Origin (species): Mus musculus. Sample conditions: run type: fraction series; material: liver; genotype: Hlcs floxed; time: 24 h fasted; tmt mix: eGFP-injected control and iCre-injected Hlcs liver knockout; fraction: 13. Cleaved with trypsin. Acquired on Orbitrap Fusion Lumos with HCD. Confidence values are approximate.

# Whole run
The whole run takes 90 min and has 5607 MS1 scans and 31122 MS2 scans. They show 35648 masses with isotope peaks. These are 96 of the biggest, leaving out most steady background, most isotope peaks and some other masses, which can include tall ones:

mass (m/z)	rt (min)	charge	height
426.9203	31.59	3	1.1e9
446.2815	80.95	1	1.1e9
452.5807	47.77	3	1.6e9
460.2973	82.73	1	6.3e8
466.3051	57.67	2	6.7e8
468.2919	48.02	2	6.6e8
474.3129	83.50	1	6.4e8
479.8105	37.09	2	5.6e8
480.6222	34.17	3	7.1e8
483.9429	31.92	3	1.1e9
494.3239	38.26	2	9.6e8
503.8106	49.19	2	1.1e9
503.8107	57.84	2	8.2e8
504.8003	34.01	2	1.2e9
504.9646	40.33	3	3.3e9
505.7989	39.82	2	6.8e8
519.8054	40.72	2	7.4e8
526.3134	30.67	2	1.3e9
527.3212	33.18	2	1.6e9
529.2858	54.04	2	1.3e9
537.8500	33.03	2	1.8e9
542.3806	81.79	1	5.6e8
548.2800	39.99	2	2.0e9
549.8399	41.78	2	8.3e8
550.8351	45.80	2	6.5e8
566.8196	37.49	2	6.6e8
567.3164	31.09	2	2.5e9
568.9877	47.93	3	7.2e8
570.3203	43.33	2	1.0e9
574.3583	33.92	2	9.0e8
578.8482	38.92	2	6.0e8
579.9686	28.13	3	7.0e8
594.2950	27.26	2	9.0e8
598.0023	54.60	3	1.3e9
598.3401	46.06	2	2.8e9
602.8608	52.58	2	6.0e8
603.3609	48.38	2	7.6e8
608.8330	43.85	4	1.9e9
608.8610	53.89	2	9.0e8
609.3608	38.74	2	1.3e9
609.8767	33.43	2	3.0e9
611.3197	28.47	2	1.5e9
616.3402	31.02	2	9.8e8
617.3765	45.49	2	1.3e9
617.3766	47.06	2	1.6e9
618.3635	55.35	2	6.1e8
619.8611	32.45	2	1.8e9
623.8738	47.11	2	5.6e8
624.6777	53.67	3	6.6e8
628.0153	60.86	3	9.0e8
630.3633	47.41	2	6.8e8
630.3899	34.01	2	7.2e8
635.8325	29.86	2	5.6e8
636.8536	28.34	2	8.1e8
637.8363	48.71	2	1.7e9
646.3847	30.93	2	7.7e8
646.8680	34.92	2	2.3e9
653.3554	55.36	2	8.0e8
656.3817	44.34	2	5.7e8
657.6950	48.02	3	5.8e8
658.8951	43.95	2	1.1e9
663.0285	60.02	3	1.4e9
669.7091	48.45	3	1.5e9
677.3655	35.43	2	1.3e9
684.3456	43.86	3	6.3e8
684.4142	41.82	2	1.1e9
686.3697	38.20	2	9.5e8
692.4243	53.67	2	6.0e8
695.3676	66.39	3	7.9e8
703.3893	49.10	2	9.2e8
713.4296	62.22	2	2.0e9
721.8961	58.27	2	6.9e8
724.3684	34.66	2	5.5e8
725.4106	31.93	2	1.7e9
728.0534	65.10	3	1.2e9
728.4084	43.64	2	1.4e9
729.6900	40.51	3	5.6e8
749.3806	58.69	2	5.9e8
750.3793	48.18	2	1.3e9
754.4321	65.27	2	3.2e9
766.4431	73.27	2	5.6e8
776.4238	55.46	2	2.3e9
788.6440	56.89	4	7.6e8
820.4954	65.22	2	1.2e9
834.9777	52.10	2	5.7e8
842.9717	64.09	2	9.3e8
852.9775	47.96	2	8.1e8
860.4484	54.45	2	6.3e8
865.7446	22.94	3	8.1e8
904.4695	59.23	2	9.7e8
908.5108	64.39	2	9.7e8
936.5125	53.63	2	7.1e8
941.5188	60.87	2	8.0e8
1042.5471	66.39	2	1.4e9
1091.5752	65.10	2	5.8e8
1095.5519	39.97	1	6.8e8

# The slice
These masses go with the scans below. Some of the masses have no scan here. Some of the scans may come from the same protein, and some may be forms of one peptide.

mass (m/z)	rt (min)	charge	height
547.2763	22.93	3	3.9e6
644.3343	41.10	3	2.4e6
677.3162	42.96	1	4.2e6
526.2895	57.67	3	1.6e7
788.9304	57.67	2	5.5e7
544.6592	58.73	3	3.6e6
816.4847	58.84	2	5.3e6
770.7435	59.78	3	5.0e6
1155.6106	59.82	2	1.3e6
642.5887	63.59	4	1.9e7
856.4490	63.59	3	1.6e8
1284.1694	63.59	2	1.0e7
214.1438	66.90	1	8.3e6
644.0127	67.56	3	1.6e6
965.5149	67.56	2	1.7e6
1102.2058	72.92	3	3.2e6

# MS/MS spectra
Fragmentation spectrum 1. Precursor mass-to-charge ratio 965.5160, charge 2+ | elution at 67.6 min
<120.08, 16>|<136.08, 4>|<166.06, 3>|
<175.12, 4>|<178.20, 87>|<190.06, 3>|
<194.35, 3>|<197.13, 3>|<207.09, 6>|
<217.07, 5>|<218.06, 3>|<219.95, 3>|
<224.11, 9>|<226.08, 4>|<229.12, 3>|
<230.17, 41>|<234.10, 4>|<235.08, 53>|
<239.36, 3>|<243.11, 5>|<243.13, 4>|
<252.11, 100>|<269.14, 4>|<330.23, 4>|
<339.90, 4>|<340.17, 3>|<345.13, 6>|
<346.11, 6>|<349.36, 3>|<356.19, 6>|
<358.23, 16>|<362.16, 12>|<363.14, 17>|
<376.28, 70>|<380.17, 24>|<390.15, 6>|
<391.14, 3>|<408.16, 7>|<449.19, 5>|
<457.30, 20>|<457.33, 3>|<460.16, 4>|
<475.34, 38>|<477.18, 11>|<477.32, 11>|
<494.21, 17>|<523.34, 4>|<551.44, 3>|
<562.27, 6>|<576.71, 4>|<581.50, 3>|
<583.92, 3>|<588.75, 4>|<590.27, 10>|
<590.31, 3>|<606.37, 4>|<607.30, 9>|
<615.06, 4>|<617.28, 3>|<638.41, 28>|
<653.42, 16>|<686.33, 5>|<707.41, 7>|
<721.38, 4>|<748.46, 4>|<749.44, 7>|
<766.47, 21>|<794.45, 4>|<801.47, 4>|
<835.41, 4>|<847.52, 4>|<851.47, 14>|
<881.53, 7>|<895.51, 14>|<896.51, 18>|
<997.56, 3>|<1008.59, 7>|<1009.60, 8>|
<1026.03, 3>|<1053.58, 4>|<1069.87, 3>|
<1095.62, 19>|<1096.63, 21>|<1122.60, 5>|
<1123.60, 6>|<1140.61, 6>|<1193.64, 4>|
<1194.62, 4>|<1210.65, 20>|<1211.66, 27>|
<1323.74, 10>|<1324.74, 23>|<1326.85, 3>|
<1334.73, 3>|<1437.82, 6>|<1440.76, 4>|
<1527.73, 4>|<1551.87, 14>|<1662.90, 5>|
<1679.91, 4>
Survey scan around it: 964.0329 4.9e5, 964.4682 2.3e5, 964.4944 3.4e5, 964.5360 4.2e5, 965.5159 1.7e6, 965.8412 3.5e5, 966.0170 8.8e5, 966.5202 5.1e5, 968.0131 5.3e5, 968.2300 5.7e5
Potential peptides:
1. NHQNLLDSLEQYVK(+229.16)	firm, 99%
Identified fragments:
mz,ion
136.08,Y immonium
224.11,a2
229.12,int LD
230.17,intact tag
234.10,b2-H2O
235.08,b2-NH3
243.11,int QN
243.13,int LE
252.11,b2
356.19,int QNL
362.16,b3-H2O
363.14,b3-NH3
376.28,y1
380.17,b3
457.33,y2-H2O
475.34,y2
477.18,b4-NH3
494.21,b4
590.27,b5-NH3
607.30,b5
638.41,y3
748.46,y4-H2O
749.44,y4-NH3
766.47,y4
835.41,b7
895.51,y5
1008.59,y6
1009.60,y6 isotope
1095.62,y7
1096.63,y7 isotope
1210.65,y8
1211.66,y8 isotope
1323.74,y9

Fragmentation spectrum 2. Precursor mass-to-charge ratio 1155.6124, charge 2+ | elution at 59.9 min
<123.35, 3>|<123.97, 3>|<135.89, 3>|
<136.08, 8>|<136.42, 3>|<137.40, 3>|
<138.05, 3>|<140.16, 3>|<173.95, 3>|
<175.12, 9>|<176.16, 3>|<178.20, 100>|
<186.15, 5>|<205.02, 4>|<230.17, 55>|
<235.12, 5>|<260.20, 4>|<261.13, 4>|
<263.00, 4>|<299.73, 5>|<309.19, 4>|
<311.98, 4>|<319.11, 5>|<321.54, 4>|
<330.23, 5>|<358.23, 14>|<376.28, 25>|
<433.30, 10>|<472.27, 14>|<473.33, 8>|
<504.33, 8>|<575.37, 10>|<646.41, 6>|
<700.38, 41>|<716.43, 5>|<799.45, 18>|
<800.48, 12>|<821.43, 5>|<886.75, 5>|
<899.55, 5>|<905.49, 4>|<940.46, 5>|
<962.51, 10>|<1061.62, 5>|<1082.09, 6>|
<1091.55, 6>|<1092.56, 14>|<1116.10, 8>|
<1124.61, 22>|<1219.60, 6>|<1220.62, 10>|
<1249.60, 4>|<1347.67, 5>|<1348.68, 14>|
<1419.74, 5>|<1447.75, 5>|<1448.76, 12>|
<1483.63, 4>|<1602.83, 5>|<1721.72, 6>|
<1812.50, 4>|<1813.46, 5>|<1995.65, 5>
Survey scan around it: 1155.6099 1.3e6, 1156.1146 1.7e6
Potential peptides:
1. (+229.16)-QNLDVYEQQVM(+15.99)AAAQK(+229.16)	firm, 99%
Identified fragments:
mz,ion
136.08,Y immonium
230.17,intact tag
330.23,a1
358.23,b1
376.28,y1
472.27,b2
504.33,y2
575.37,y3
646.41,y4
700.38,b4
799.45,b5
800.48,y6-CH4SO
899.55,y7-CH4SO
962.51,b6
1091.55,b7
1347.67,b9

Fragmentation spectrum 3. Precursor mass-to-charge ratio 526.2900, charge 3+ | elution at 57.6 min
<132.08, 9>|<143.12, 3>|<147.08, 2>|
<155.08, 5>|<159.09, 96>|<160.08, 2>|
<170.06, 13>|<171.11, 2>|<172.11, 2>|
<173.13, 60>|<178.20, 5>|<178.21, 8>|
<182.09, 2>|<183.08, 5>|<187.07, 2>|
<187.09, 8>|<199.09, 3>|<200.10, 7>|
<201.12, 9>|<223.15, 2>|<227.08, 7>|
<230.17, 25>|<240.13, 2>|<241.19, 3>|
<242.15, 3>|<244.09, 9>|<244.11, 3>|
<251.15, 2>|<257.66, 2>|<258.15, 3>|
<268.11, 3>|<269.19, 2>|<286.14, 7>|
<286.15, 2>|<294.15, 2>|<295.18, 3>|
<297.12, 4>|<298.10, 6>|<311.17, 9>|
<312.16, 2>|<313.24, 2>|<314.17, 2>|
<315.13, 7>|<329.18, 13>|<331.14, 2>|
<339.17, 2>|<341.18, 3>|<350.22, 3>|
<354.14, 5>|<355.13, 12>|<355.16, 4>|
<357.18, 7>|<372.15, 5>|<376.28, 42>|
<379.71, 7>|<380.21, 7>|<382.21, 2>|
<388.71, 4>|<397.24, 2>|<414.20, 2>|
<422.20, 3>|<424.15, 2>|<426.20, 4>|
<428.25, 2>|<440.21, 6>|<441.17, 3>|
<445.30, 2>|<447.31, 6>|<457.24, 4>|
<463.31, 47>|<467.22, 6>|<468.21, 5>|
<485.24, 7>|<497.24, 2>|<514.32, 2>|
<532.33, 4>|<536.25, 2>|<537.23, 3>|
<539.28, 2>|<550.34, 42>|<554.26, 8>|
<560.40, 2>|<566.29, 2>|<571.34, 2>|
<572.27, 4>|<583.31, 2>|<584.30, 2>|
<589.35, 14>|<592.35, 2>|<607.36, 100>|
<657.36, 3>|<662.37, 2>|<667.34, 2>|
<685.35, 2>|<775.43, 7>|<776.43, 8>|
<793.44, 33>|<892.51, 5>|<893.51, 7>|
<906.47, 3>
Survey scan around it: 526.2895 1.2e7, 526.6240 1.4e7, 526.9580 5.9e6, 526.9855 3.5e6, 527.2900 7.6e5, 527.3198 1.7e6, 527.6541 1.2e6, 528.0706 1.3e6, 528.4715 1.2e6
Potential peptides:
1. SIQADGLVWGSSK(+229.16)	firm, 99%
Identified fragments:
mz,ion
143.12,int GL-CO
159.09,W immonium
171.11,int GL
172.11,int QA-CO
173.13,a2
187.07,int AD
200.10,int QA
201.12,b2
223.15,y2-H2O²⁺
230.17,intact tag
242.15,int IQ
244.09,int ADG
244.11,int WG
286.14,int DGL
286.15,int VW
295.18,y4-H2O²⁺
311.17,b3-H2O
312.16,b3-NH3
315.13,int QAD
329.18,b3
331.14,int WGS
357.18,int ADGL
372.15,int QADG
376.28,y1
382.21,b4-H2O
388.71,y5-NH3²⁺
445.30,y2-H2O
463.31,y2
497.24,b5-H2O
532.33,y3-H2O
550.34,y3
554.26,b6-H2O
572.27,b6
589.35,y4-H2O
607.36,y4
657.36,a7
667.34,b7-H2O
685.35,b7
775.43,y5-H2O
793.44,y5
892.51,y6

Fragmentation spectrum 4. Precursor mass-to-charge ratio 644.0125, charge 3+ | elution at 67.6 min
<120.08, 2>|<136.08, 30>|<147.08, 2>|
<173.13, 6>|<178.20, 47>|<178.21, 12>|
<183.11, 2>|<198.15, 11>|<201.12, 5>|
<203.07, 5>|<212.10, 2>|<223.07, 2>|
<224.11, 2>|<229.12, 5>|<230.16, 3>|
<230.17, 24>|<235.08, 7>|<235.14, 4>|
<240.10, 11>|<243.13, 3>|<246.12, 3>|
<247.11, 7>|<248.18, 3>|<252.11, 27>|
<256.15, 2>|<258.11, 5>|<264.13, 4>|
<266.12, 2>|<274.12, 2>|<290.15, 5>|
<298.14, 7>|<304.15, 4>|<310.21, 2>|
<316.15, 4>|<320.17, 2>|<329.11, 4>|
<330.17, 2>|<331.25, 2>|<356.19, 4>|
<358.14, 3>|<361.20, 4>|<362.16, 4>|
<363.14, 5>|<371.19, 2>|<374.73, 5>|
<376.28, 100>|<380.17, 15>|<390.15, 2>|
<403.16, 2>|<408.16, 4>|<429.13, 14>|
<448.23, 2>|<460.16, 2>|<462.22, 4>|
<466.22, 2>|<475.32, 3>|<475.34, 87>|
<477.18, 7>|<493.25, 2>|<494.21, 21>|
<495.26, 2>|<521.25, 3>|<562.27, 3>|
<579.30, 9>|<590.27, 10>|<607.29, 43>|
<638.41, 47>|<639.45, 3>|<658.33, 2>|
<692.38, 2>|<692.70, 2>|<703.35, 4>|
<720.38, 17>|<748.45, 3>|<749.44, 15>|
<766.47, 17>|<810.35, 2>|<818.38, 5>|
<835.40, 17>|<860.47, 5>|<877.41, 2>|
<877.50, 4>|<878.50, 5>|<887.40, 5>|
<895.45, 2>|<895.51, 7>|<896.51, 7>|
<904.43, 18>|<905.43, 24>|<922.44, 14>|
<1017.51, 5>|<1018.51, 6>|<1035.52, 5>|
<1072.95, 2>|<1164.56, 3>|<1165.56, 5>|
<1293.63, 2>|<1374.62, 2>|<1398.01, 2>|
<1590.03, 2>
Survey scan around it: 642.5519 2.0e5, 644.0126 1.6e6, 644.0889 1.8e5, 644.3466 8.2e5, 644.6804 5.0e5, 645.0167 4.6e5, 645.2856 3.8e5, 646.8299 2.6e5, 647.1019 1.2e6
Same neutral mass as scan 1, at another charge and at about the same time. Shared peaks include scan 1's b4, b5, b7, y1, y2, y3, y4 and y5.
Potential peptides:
1. NHQNLLDSLEQYVK(+229.16)	firm, 99%
Identified fragments:
mz,ion
136.08,Y immonium
173.13,int SL-CO
183.11,int SL-H2O
201.12,int SL
203.07,int DS
224.11,a2
229.12,int LD
230.17,intact tag
235.08,b2-NH3
240.10,int EQ-H2O
243.13,int LE
252.11,b2
258.11,int EQ
266.12,int HQ
298.14,int LDS-H2O
304.15,b5²⁺
316.15,int LDS
330.17,int SLE
356.19,int QNL
362.16,b3-H2O
363.14,b3-NH3
371.19,int LEQ
376.28,y1
380.17,b3
466.22,a4
475.34,y2
477.18,b4-NH3
493.25,int HQNL
494.21,b4
579.30,a5
590.27,b5-NH3
607.29,b5
638.41,y3
692.38,a6
703.35,b6-NH3
720.38,b6
748.45,y4-H2O
749.44,y4-NH3
766.47,y4
818.38,b7-NH3
835.40,b7
877.50,y5-H2O
895.51,y5
896.51,y5 isotope
904.43,b8-H2O
922.44,b8
1017.51,b9-H2O
1018.51,b9-H2O isotope
1035.52,b9
1164.56,b10

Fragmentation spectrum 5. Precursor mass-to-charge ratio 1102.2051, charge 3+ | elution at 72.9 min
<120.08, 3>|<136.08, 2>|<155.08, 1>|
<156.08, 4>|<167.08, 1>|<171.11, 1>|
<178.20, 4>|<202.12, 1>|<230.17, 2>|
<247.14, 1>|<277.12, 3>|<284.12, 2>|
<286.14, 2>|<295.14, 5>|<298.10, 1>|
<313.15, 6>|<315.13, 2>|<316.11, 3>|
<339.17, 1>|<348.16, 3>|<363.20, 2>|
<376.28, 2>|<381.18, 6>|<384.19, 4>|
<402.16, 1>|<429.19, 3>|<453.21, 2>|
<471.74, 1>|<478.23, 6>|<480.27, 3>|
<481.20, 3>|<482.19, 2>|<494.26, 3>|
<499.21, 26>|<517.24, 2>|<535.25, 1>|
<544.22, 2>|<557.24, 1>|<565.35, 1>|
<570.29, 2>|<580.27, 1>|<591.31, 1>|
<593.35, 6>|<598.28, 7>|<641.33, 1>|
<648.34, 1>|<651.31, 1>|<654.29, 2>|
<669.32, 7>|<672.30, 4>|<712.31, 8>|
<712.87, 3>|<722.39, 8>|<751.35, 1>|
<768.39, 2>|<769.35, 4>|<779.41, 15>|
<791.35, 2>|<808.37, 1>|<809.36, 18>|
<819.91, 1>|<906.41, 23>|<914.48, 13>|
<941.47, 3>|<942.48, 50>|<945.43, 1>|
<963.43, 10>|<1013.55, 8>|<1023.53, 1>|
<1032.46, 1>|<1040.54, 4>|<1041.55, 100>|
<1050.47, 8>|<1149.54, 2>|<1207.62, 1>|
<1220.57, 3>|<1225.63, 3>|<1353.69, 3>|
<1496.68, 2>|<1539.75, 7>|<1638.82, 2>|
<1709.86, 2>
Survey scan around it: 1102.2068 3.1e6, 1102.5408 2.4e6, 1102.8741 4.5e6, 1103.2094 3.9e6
Potential peptides:
1. (+229.16)-SYIEGYVPSQADVAVFEAVSGPPPADLC(+57.02)H	firm, 99%
Identified fragments:
mz,ion
120.08,F immonium
136.08,Y immonium
155.08,int GP
156.08,y1
171.11,int VA
230.17,intact tag
247.14,int VF
277.12,int FE
284.12,int PAD
286.14,int ADV
295.14,int PSQ-H2O
298.10,y2-H2O
313.15,int PSQ
315.13,int QAD
316.11,y2
339.17,int SGPP
348.16,int FEA
363.20,int PPPA
381.18,int PPAD
384.19,int PSQA
402.16,int SQAD
429.19,y3
478.23,int PPPAD
480.27,b2
494.26,int PPADL
499.21,int PSQAD
544.22,y4
557.24,int PADLC(+57.02)
565.35,a3
591.31,int PPPADL
593.35,b3
598.28,int PSQADV
654.29,int PPADLC(+57.02)
712.31,y6
722.39,b4
779.41,b5
791.35,y7-H2O
809.36,y7
906.41,y8
914.48,a6
942.48,b6
945.43,y9-H2O
963.43,y9
1013.55,a7
1023.53,b7-H2O
1032.46,y10-H2O
1041.55,b7
1050.47,y10
1149.54,y11
1207.62,b9-H2O
1220.57,y12
1225.63,b9
1353.69,b10
1496.68,y14
1539.75,b12
1638.82,b13
1709.86,b14

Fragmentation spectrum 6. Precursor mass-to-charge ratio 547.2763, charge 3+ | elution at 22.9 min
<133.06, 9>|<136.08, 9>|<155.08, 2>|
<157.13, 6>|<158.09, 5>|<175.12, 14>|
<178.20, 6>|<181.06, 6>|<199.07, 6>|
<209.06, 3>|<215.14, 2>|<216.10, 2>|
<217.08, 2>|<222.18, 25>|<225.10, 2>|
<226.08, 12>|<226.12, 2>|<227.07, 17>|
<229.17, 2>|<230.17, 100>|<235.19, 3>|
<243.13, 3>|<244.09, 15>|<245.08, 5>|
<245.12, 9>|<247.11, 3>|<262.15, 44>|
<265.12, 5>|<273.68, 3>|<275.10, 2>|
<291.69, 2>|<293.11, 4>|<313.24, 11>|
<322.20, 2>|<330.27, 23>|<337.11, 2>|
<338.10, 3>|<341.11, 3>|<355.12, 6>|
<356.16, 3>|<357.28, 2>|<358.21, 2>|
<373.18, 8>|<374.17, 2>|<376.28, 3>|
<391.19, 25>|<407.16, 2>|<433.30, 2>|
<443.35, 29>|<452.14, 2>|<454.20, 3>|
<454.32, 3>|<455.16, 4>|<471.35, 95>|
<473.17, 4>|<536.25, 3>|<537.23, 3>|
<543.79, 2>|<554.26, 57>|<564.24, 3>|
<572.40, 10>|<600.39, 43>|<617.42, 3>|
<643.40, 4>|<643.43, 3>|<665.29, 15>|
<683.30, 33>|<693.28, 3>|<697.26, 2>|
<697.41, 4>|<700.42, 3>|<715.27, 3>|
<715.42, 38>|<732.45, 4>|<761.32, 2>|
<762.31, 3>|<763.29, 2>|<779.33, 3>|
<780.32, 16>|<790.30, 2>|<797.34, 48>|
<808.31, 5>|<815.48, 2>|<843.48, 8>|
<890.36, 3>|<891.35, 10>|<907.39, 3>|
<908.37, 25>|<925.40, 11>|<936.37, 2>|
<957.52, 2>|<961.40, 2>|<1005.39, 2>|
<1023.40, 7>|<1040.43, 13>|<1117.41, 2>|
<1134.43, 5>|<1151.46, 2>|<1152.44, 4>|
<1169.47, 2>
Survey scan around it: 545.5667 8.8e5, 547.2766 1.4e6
Potential peptides:
1. K(+229.16)LEDQNEYESR	fair, 70%
2. (+229.16)-KLEDQNEYESR	speculative, 25%
These differ only in where the modification sits.
Identified fragments (top candidate):
mz,ion
136.08,Y immonium
158.09,y1-NH3
175.12,y1
199.07,int ES-H2O
215.14,int LE-CO
216.10,int DQ-CO
217.08,int ES
227.07,int ED-H2O
230.17,intact tag
243.13,int LE
244.09,int DQ
245.08,int ED
245.12,y2-NH3
262.15,y2
265.12,int EY-CO
275.10,int EY-H2O
291.69,b3-H2O²⁺
293.11,int EY
330.27,a1
358.21,b4²⁺
373.18,y3-H2O
374.17,y3-NH3
391.19,y3
407.16,int NEY
443.35,a2
454.20,y7-H2O²⁺
454.32,b2-NH3
471.35,b2
536.25,y4-H2O
537.23,y4-NH3
543.79,b7²⁺
554.26,y4
572.40,a3
600.39,b3
665.29,y5-H2O
683.30,y5
697.41,b4-H2O
715.42,b4
779.33,y6-H2O
780.32,y6-NH3
797.34,y6
815.48,a5
843.48,b5
907.39,y7-H2O
908.37,y7-NH3
925.40,y7
957.52,b6
1023.40,y8-NH3
1040.43,y8
1151.46,y9-H2O
1152.44,y9-NH3
1169.47,y9

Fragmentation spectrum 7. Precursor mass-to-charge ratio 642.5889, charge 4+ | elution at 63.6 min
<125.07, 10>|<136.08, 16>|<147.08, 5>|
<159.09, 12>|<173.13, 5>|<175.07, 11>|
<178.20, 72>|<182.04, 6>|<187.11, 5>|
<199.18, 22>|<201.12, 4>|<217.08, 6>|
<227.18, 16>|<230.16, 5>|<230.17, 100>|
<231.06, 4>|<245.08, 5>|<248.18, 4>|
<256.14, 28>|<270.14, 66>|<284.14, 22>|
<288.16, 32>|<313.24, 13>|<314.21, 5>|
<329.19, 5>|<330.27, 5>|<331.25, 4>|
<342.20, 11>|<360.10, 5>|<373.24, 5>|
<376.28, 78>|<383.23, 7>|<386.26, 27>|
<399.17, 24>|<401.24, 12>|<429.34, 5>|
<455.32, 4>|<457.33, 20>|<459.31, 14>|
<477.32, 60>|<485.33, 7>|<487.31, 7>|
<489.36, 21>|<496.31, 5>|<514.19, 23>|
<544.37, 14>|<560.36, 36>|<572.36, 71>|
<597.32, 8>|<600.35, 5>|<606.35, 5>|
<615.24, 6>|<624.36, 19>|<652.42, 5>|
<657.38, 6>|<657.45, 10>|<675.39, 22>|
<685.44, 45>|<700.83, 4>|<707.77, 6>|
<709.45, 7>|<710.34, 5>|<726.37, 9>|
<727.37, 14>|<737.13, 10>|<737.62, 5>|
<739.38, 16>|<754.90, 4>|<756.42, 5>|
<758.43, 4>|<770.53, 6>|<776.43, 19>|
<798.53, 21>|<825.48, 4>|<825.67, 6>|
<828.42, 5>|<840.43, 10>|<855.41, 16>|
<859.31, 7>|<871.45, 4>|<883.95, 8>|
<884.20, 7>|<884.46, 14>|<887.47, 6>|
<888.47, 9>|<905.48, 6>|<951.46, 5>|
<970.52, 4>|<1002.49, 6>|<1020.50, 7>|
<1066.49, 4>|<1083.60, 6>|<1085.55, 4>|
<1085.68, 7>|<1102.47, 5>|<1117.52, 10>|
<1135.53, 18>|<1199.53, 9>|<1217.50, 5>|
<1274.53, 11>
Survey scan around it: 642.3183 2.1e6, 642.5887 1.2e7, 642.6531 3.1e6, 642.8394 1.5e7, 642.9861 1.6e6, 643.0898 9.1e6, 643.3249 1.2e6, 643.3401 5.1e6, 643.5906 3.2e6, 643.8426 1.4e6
Potential peptides:
1. SSILLDVK(+229.16)PWDDETDM(+15.99)TK(+229.16)	firm, 99%
Identified fragments:
mz,ion
147.08,a2
159.09,W immonium
175.07,b2
230.16,y2-H2O²⁺
230.17,intact tag
270.14,b3-H2O
288.16,b3
314.21,int SIL
342.20,int LLD
360.10,int DDE
373.24,a4
376.28,y1
383.23,b4-H2O
399.17,int PWD
401.24,b4
459.31,y2-H2O
477.32,y2
496.31,b5-H2O
514.19,int PWDD
560.36,y3-CH4SO
572.36,int DVK(+229.16)
606.35,y3-H2O
624.36,y3
675.39,y4-CH4SO
685.44,int LDVK(+229.16)
739.38,y4
756.42,int K(+229.16)PWD
776.43,y5-CH4SO
840.43,y5
905.48,y6-CH4SO
951.46,y6-H2O
1020.50,y7-CH4SO
1066.49,y7-H2O
1085.68,b8
1135.53,y8-CH4SO
1199.53,y8

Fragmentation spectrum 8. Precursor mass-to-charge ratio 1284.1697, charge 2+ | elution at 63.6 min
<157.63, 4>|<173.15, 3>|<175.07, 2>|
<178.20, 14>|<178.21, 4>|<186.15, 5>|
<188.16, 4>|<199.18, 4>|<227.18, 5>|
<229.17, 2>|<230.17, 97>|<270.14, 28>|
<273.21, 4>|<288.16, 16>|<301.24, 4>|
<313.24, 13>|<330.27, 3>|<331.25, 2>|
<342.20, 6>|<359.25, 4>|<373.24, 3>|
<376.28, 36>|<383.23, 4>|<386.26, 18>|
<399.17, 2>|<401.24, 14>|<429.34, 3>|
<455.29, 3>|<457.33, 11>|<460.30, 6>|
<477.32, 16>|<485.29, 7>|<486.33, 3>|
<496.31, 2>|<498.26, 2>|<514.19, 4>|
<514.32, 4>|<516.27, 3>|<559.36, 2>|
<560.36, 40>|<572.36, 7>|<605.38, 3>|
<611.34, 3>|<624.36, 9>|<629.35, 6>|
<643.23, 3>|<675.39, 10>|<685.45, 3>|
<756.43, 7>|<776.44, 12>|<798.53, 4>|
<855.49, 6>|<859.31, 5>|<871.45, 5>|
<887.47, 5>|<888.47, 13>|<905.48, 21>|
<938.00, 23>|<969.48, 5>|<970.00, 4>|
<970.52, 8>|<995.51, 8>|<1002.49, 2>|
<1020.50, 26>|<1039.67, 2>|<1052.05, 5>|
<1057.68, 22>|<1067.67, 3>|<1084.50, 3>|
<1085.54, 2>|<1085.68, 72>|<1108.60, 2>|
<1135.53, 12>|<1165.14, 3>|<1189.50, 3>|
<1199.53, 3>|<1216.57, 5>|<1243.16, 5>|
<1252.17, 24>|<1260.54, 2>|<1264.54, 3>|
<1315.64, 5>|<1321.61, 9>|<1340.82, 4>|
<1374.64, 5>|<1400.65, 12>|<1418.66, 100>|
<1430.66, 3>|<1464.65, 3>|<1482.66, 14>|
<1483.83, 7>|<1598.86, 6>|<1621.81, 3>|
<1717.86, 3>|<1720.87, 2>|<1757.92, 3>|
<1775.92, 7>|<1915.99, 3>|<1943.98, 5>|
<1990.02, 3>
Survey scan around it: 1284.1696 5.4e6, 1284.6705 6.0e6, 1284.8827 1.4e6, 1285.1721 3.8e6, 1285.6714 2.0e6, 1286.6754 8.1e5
The same neutral mass as scan 7, in a different charge state and at about the same time. Recurring here: scan 7's b2, b3, b4, b8, y1, y2, y3 and y8.
Potential peptides:
1. SSILLDVK(+229.16)PWDDETDM(+15.99)TK(+229.16)	firm, 99%
Identified fragments:
mz,ion
175.07,b2
230.17,intact tag
270.14,b3-H2O
288.16,b3
342.20,int LLD
359.25,y1-NH3
373.24,a4
376.28,y1
383.23,b4-H2O
399.17,int PWD
401.24,b4
455.29,int ILLD
460.30,y2-NH3
477.32,y2
486.33,a5
496.31,b5-H2O
514.19,int PWDD
514.32,b5
560.36,y3-CH4SO
572.36,int DVK(+229.16)
611.34,b6-H2O
624.36,y3
629.35,b6
643.23,int PWDDE
675.39,y4-CH4SO
685.45,int LDVK(+229.16)
756.43,int K(+229.16)PWD
776.44,y5-CH4SO
905.48,y6-CH4SO
938.00,y12-CH4SO²⁺
969.48,y6
970.00,y12²⁺
1020.50,y7-CH4SO
1057.68,a8
1067.67,b8-H2O
1084.50,y7
1085.68,b8
1135.53,y8-CH4SO
1199.53,y8
1252.17,p-CH4SO²⁺
1321.61,y9-CH4SO
1418.66,y10-CH4SO
1464.65,y10-H2O
1482.66,y10
1483.83,b11
1598.86,b12
1775.92,y11-CH4SO
1915.99,a15
1943.98,b15
1990.02,y13-CH4SO

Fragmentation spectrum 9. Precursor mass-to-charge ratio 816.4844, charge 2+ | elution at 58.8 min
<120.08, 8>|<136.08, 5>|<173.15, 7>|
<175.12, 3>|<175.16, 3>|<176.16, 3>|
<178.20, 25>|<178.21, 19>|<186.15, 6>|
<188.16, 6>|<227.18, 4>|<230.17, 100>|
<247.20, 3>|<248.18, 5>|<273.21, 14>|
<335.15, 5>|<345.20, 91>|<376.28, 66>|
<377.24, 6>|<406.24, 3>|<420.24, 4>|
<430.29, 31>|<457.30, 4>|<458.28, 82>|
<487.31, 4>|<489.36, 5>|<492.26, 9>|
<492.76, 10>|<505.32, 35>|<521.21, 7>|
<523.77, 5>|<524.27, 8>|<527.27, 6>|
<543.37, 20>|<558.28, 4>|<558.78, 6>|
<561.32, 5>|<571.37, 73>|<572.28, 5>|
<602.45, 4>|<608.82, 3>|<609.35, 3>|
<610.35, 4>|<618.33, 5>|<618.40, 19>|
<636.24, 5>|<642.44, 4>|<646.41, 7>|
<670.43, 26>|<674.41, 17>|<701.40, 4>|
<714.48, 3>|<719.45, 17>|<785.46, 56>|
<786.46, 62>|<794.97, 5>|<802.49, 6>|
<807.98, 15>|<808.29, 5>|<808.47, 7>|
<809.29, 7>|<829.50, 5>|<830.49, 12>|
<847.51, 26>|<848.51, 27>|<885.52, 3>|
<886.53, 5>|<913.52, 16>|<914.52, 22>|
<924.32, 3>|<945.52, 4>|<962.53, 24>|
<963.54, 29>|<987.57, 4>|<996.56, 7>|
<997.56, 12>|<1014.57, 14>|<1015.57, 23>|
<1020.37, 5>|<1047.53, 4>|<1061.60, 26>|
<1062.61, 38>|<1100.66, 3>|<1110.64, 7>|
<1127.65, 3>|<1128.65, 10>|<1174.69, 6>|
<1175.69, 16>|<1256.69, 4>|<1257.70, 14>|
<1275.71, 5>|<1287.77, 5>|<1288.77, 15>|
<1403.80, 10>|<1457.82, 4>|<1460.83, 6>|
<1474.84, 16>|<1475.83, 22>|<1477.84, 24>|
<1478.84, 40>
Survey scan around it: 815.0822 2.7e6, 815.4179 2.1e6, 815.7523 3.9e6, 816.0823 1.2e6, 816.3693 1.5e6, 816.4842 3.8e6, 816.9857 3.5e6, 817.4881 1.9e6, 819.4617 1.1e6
Potential peptides:
1. (+229.16)-DLIVDQTIEK(+229.16)	tentative, 50%
2. (+229.16)-DLLVDQTIEK(+229.16)	tentative, 50%
Leucine and isoleucine cannot be told apart here.
Identified fragments (top candidate):
mz,ion
227.18,int LI
230.17,intact tag
345.20,b1
376.28,y1
430.29,a2
458.28,b2
487.31,y2-H2O
505.32,y2
543.37,a3
571.37,b3
618.40,y3
642.44,a4
670.43,b4
719.45,y4
785.46,b5
829.50,y5-H2O
830.49,y5-NH3
847.51,y5
848.51,y5 isotope
885.52,a6
913.52,b6
962.53,y6
996.56,b7-H2O
1014.57,b7
1061.60,y7
1127.65,b8
1174.69,y8
1256.69,b9
1287.77,y9

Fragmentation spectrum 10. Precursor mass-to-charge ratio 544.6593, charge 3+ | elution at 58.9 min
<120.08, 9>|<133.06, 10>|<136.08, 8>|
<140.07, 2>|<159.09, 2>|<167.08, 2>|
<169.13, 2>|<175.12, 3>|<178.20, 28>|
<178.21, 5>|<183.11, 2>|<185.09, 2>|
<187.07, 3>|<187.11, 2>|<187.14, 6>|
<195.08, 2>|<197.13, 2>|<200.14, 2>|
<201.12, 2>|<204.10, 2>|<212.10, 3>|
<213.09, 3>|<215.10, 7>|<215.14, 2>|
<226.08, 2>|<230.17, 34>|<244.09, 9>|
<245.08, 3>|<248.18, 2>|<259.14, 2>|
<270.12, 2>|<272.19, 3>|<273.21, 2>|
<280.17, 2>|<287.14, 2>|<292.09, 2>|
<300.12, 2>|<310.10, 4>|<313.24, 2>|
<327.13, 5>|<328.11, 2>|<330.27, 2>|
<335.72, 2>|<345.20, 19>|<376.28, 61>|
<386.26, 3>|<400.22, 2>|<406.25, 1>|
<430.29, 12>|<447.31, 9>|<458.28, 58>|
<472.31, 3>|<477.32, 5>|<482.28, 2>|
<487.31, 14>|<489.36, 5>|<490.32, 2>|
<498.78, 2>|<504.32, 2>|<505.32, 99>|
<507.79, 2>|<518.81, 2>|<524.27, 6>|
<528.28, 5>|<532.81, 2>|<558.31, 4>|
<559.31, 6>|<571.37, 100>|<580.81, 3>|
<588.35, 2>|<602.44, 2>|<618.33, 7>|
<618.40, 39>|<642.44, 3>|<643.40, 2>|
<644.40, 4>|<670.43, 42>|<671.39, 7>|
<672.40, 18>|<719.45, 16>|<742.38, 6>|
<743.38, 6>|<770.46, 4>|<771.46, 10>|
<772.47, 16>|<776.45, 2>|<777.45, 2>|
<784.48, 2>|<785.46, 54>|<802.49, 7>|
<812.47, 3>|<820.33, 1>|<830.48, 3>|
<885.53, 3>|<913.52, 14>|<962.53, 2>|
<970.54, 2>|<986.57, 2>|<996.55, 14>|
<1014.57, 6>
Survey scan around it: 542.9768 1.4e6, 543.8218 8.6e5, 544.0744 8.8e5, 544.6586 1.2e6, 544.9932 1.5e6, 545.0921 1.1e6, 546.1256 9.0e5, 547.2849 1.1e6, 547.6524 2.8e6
Potential peptides:
1. (+229.16)-DLIVDQTIEK(+229.16)	tentative, 50%
2. (+229.16)-DLLVDQTIEK(+229.16)	tentative, 50%
Leucine and isoleucine cannot be told apart here.
Identified fragments (top candidate):
mz,ion
187.11,int VD-CO
187.14,int TI-CO
197.13,int TI-H2O
215.10,int VD
215.14,int TI
230.17,intact tag
244.09,int DQ
345.20,b1
376.28,y1
430.29,a2
458.28,b2
487.31,y2-H2O
505.32,y2
571.37,b3
618.40,y3
642.44,a4
670.43,b4
719.45,y4
785.46,b5
830.48,y5-NH3
885.53,a6
913.52,b6
962.53,y6
986.57,a7
996.55,b7-H2O
1014.57,b7

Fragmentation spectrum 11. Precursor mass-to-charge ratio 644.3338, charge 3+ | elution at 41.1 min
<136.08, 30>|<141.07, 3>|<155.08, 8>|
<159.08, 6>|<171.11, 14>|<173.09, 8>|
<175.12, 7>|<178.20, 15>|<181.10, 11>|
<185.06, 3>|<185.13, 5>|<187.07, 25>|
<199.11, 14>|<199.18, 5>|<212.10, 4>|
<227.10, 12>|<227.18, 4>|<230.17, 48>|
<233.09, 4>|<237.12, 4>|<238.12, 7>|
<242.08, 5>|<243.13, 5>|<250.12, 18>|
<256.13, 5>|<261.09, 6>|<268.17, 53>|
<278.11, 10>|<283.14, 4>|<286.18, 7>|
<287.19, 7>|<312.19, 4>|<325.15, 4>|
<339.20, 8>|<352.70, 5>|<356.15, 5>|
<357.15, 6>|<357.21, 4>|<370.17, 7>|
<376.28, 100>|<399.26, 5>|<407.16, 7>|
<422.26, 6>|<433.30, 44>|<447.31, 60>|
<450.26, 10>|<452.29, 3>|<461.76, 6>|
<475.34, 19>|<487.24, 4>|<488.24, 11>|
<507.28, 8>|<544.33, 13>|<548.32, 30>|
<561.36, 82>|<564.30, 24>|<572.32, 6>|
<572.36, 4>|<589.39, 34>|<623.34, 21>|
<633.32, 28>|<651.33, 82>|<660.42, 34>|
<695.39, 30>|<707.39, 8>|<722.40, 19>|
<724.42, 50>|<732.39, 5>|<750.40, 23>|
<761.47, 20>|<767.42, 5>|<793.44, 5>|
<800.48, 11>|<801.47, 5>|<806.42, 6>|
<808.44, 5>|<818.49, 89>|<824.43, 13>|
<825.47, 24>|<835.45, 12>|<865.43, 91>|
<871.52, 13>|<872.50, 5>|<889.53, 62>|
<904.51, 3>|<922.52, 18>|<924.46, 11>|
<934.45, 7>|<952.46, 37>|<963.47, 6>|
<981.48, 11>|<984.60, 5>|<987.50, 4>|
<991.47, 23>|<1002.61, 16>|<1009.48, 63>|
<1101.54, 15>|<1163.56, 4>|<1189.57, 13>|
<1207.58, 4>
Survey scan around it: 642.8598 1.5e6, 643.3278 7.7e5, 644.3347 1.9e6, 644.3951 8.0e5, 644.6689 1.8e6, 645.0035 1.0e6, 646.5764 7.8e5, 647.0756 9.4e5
Potential peptides:
1. (+229.16)-GYGGSVDSGPTYNAK(+229.16)	firm, 99%
Identified fragments:
mz,ion
136.08,Y immonium
155.08,int GP
171.11,int PT-CO
181.10,int PT-H2O
199.11,int PT
230.17,intact tag
238.12,int GPT-H2O
250.12,int YN-CO
256.13,int GPT
278.11,int YN
287.19,b1
376.28,y1
422.26,a2
447.31,y2
450.26,b2
461.76,y6²⁺
507.28,b3
544.33,y3-NH3
561.36,y3
564.30,b4
623.34,a5
633.32,b5-H2O
651.33,b5
707.39,y4-NH3
722.40,a6
724.42,y4
732.39,b6-H2O
750.40,b6
808.44,y5-NH3
825.47,y5
865.43,b7
904.51,y6-H2O
922.52,y6
924.46,a8
934.45,b8-H2O
952.46,b8
981.48,a9
991.47,b9-H2O
1009.48,b9
1189.57,b11-H2O
1207.58,b11

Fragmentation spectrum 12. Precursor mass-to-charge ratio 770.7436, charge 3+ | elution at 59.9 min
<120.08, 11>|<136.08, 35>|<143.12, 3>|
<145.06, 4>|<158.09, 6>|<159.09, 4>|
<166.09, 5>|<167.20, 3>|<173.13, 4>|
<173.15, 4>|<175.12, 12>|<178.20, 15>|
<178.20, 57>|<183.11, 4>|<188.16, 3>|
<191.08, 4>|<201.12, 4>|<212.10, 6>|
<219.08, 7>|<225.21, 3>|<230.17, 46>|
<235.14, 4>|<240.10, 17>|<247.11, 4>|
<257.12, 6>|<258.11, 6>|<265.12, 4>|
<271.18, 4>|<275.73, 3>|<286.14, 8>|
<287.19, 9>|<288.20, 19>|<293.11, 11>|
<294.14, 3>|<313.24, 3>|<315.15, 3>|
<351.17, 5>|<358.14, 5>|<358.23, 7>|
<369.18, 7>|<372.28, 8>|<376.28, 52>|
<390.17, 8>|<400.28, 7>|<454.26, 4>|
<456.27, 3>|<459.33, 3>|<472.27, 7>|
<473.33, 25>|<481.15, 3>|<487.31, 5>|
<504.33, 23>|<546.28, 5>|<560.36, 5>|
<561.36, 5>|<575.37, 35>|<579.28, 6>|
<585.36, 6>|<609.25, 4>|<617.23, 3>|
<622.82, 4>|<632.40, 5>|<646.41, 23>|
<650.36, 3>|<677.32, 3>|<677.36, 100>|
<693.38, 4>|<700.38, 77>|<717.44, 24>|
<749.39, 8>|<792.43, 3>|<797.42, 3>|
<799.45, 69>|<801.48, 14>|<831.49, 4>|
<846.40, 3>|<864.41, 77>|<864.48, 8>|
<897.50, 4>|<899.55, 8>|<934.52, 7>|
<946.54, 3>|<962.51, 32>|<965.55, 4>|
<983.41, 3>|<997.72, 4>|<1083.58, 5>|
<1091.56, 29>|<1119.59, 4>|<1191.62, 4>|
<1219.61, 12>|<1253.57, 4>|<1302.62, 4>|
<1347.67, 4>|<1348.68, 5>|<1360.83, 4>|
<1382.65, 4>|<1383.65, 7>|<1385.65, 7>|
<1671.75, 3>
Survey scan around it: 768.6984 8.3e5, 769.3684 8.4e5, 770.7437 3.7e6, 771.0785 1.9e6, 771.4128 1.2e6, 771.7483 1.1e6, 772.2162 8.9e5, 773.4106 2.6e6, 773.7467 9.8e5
Same neutral mass as scan 2, at another charge and at about the same time. Shared peaks include that scan's b5, b6, b7, b9, y1, y2, y3 and y4.
Potential peptides:
1. (+229.16)-QNLDVYEQQVM(+15.99)AAAQK(+229.16)	firm, 99%
Identified fragments:
mz,ion
136.08,Y immonium
230.17,intact tag
358.23,b1
376.28,y1
454.26,b2-H2O
472.27,b2
487.31,y2-NH3
504.33,y2
575.37,y3
585.36,b3
646.41,y4
700.38,b4
717.44,y5
799.45,b5
864.48,y6
899.55,y7-CH4SO
934.52,a6
962.51,b6
1091.56,b7
1191.62,a8
1219.61,b8
1347.67,b9
1348.68,b9 isotope

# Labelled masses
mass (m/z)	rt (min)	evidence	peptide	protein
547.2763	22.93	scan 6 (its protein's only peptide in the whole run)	K(+229.16)LEDQNEYESR (site uncertain)	Osbpl9 (rests on one peptide)
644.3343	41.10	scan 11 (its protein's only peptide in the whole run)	(+229.16)-GYGGSVDSGPTYNAK(+229.16)	Adam9 (rests on one peptide)
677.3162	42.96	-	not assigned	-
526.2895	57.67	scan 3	SIQADGLVWGSSK(+229.16)	Eef1b
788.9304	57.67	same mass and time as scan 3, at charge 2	SIQADGLVWGSSK(+229.16)	Eef1b
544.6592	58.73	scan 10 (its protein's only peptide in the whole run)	(+229.16)-DLIVDQTIEK(+229.16) (I or L uncertain)	Numb (or a close relative) (rests on one peptide)
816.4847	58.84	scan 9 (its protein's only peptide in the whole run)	(+229.16)-DLIVDQTIEK(+229.16) (I or L uncertain)	Numb (or a close relative) (rests on one peptide)
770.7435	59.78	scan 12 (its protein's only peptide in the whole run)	(+229.16)-QNLDVYEQQVM(+15.99)AAAQK(+229.16)	Btd (rests on one peptide)
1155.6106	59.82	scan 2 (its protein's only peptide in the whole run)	(+229.16)-QNLDVYEQQVM(+15.99)AAAQK(+229.16)	Btd (rests on one peptide)
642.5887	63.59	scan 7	SSILLDVK(+229.16)PWDDETDM(+15.99)TK(+229.16)	Eef1b
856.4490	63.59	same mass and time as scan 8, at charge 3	SSILLDVK(+229.16)PWDDETDM(+15.99)TK(+229.16)	Eef1b
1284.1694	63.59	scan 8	SSILLDVK(+229.16)PWDDETDM(+15.99)TK(+229.16)	Eef1b
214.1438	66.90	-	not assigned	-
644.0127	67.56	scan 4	NHQNLLDSLEQYVK(+229.16)	Usp9x (or a close relative)
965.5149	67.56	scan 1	NHQNLLDSLEQYVK(+229.16)	Usp9x (or a close relative)
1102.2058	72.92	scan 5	(+229.16)-SYIEGYVPSQADVAVFEAVSGPPPADLC(+57.02)H	Eef1b

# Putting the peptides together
- Scans 3, 5, 7 and 8: 3 peptides of Elongation factor 1-beta (Eef1b, O70251). These scans cover residues 23-51, 140-157 and 164-176 of its 225 residues.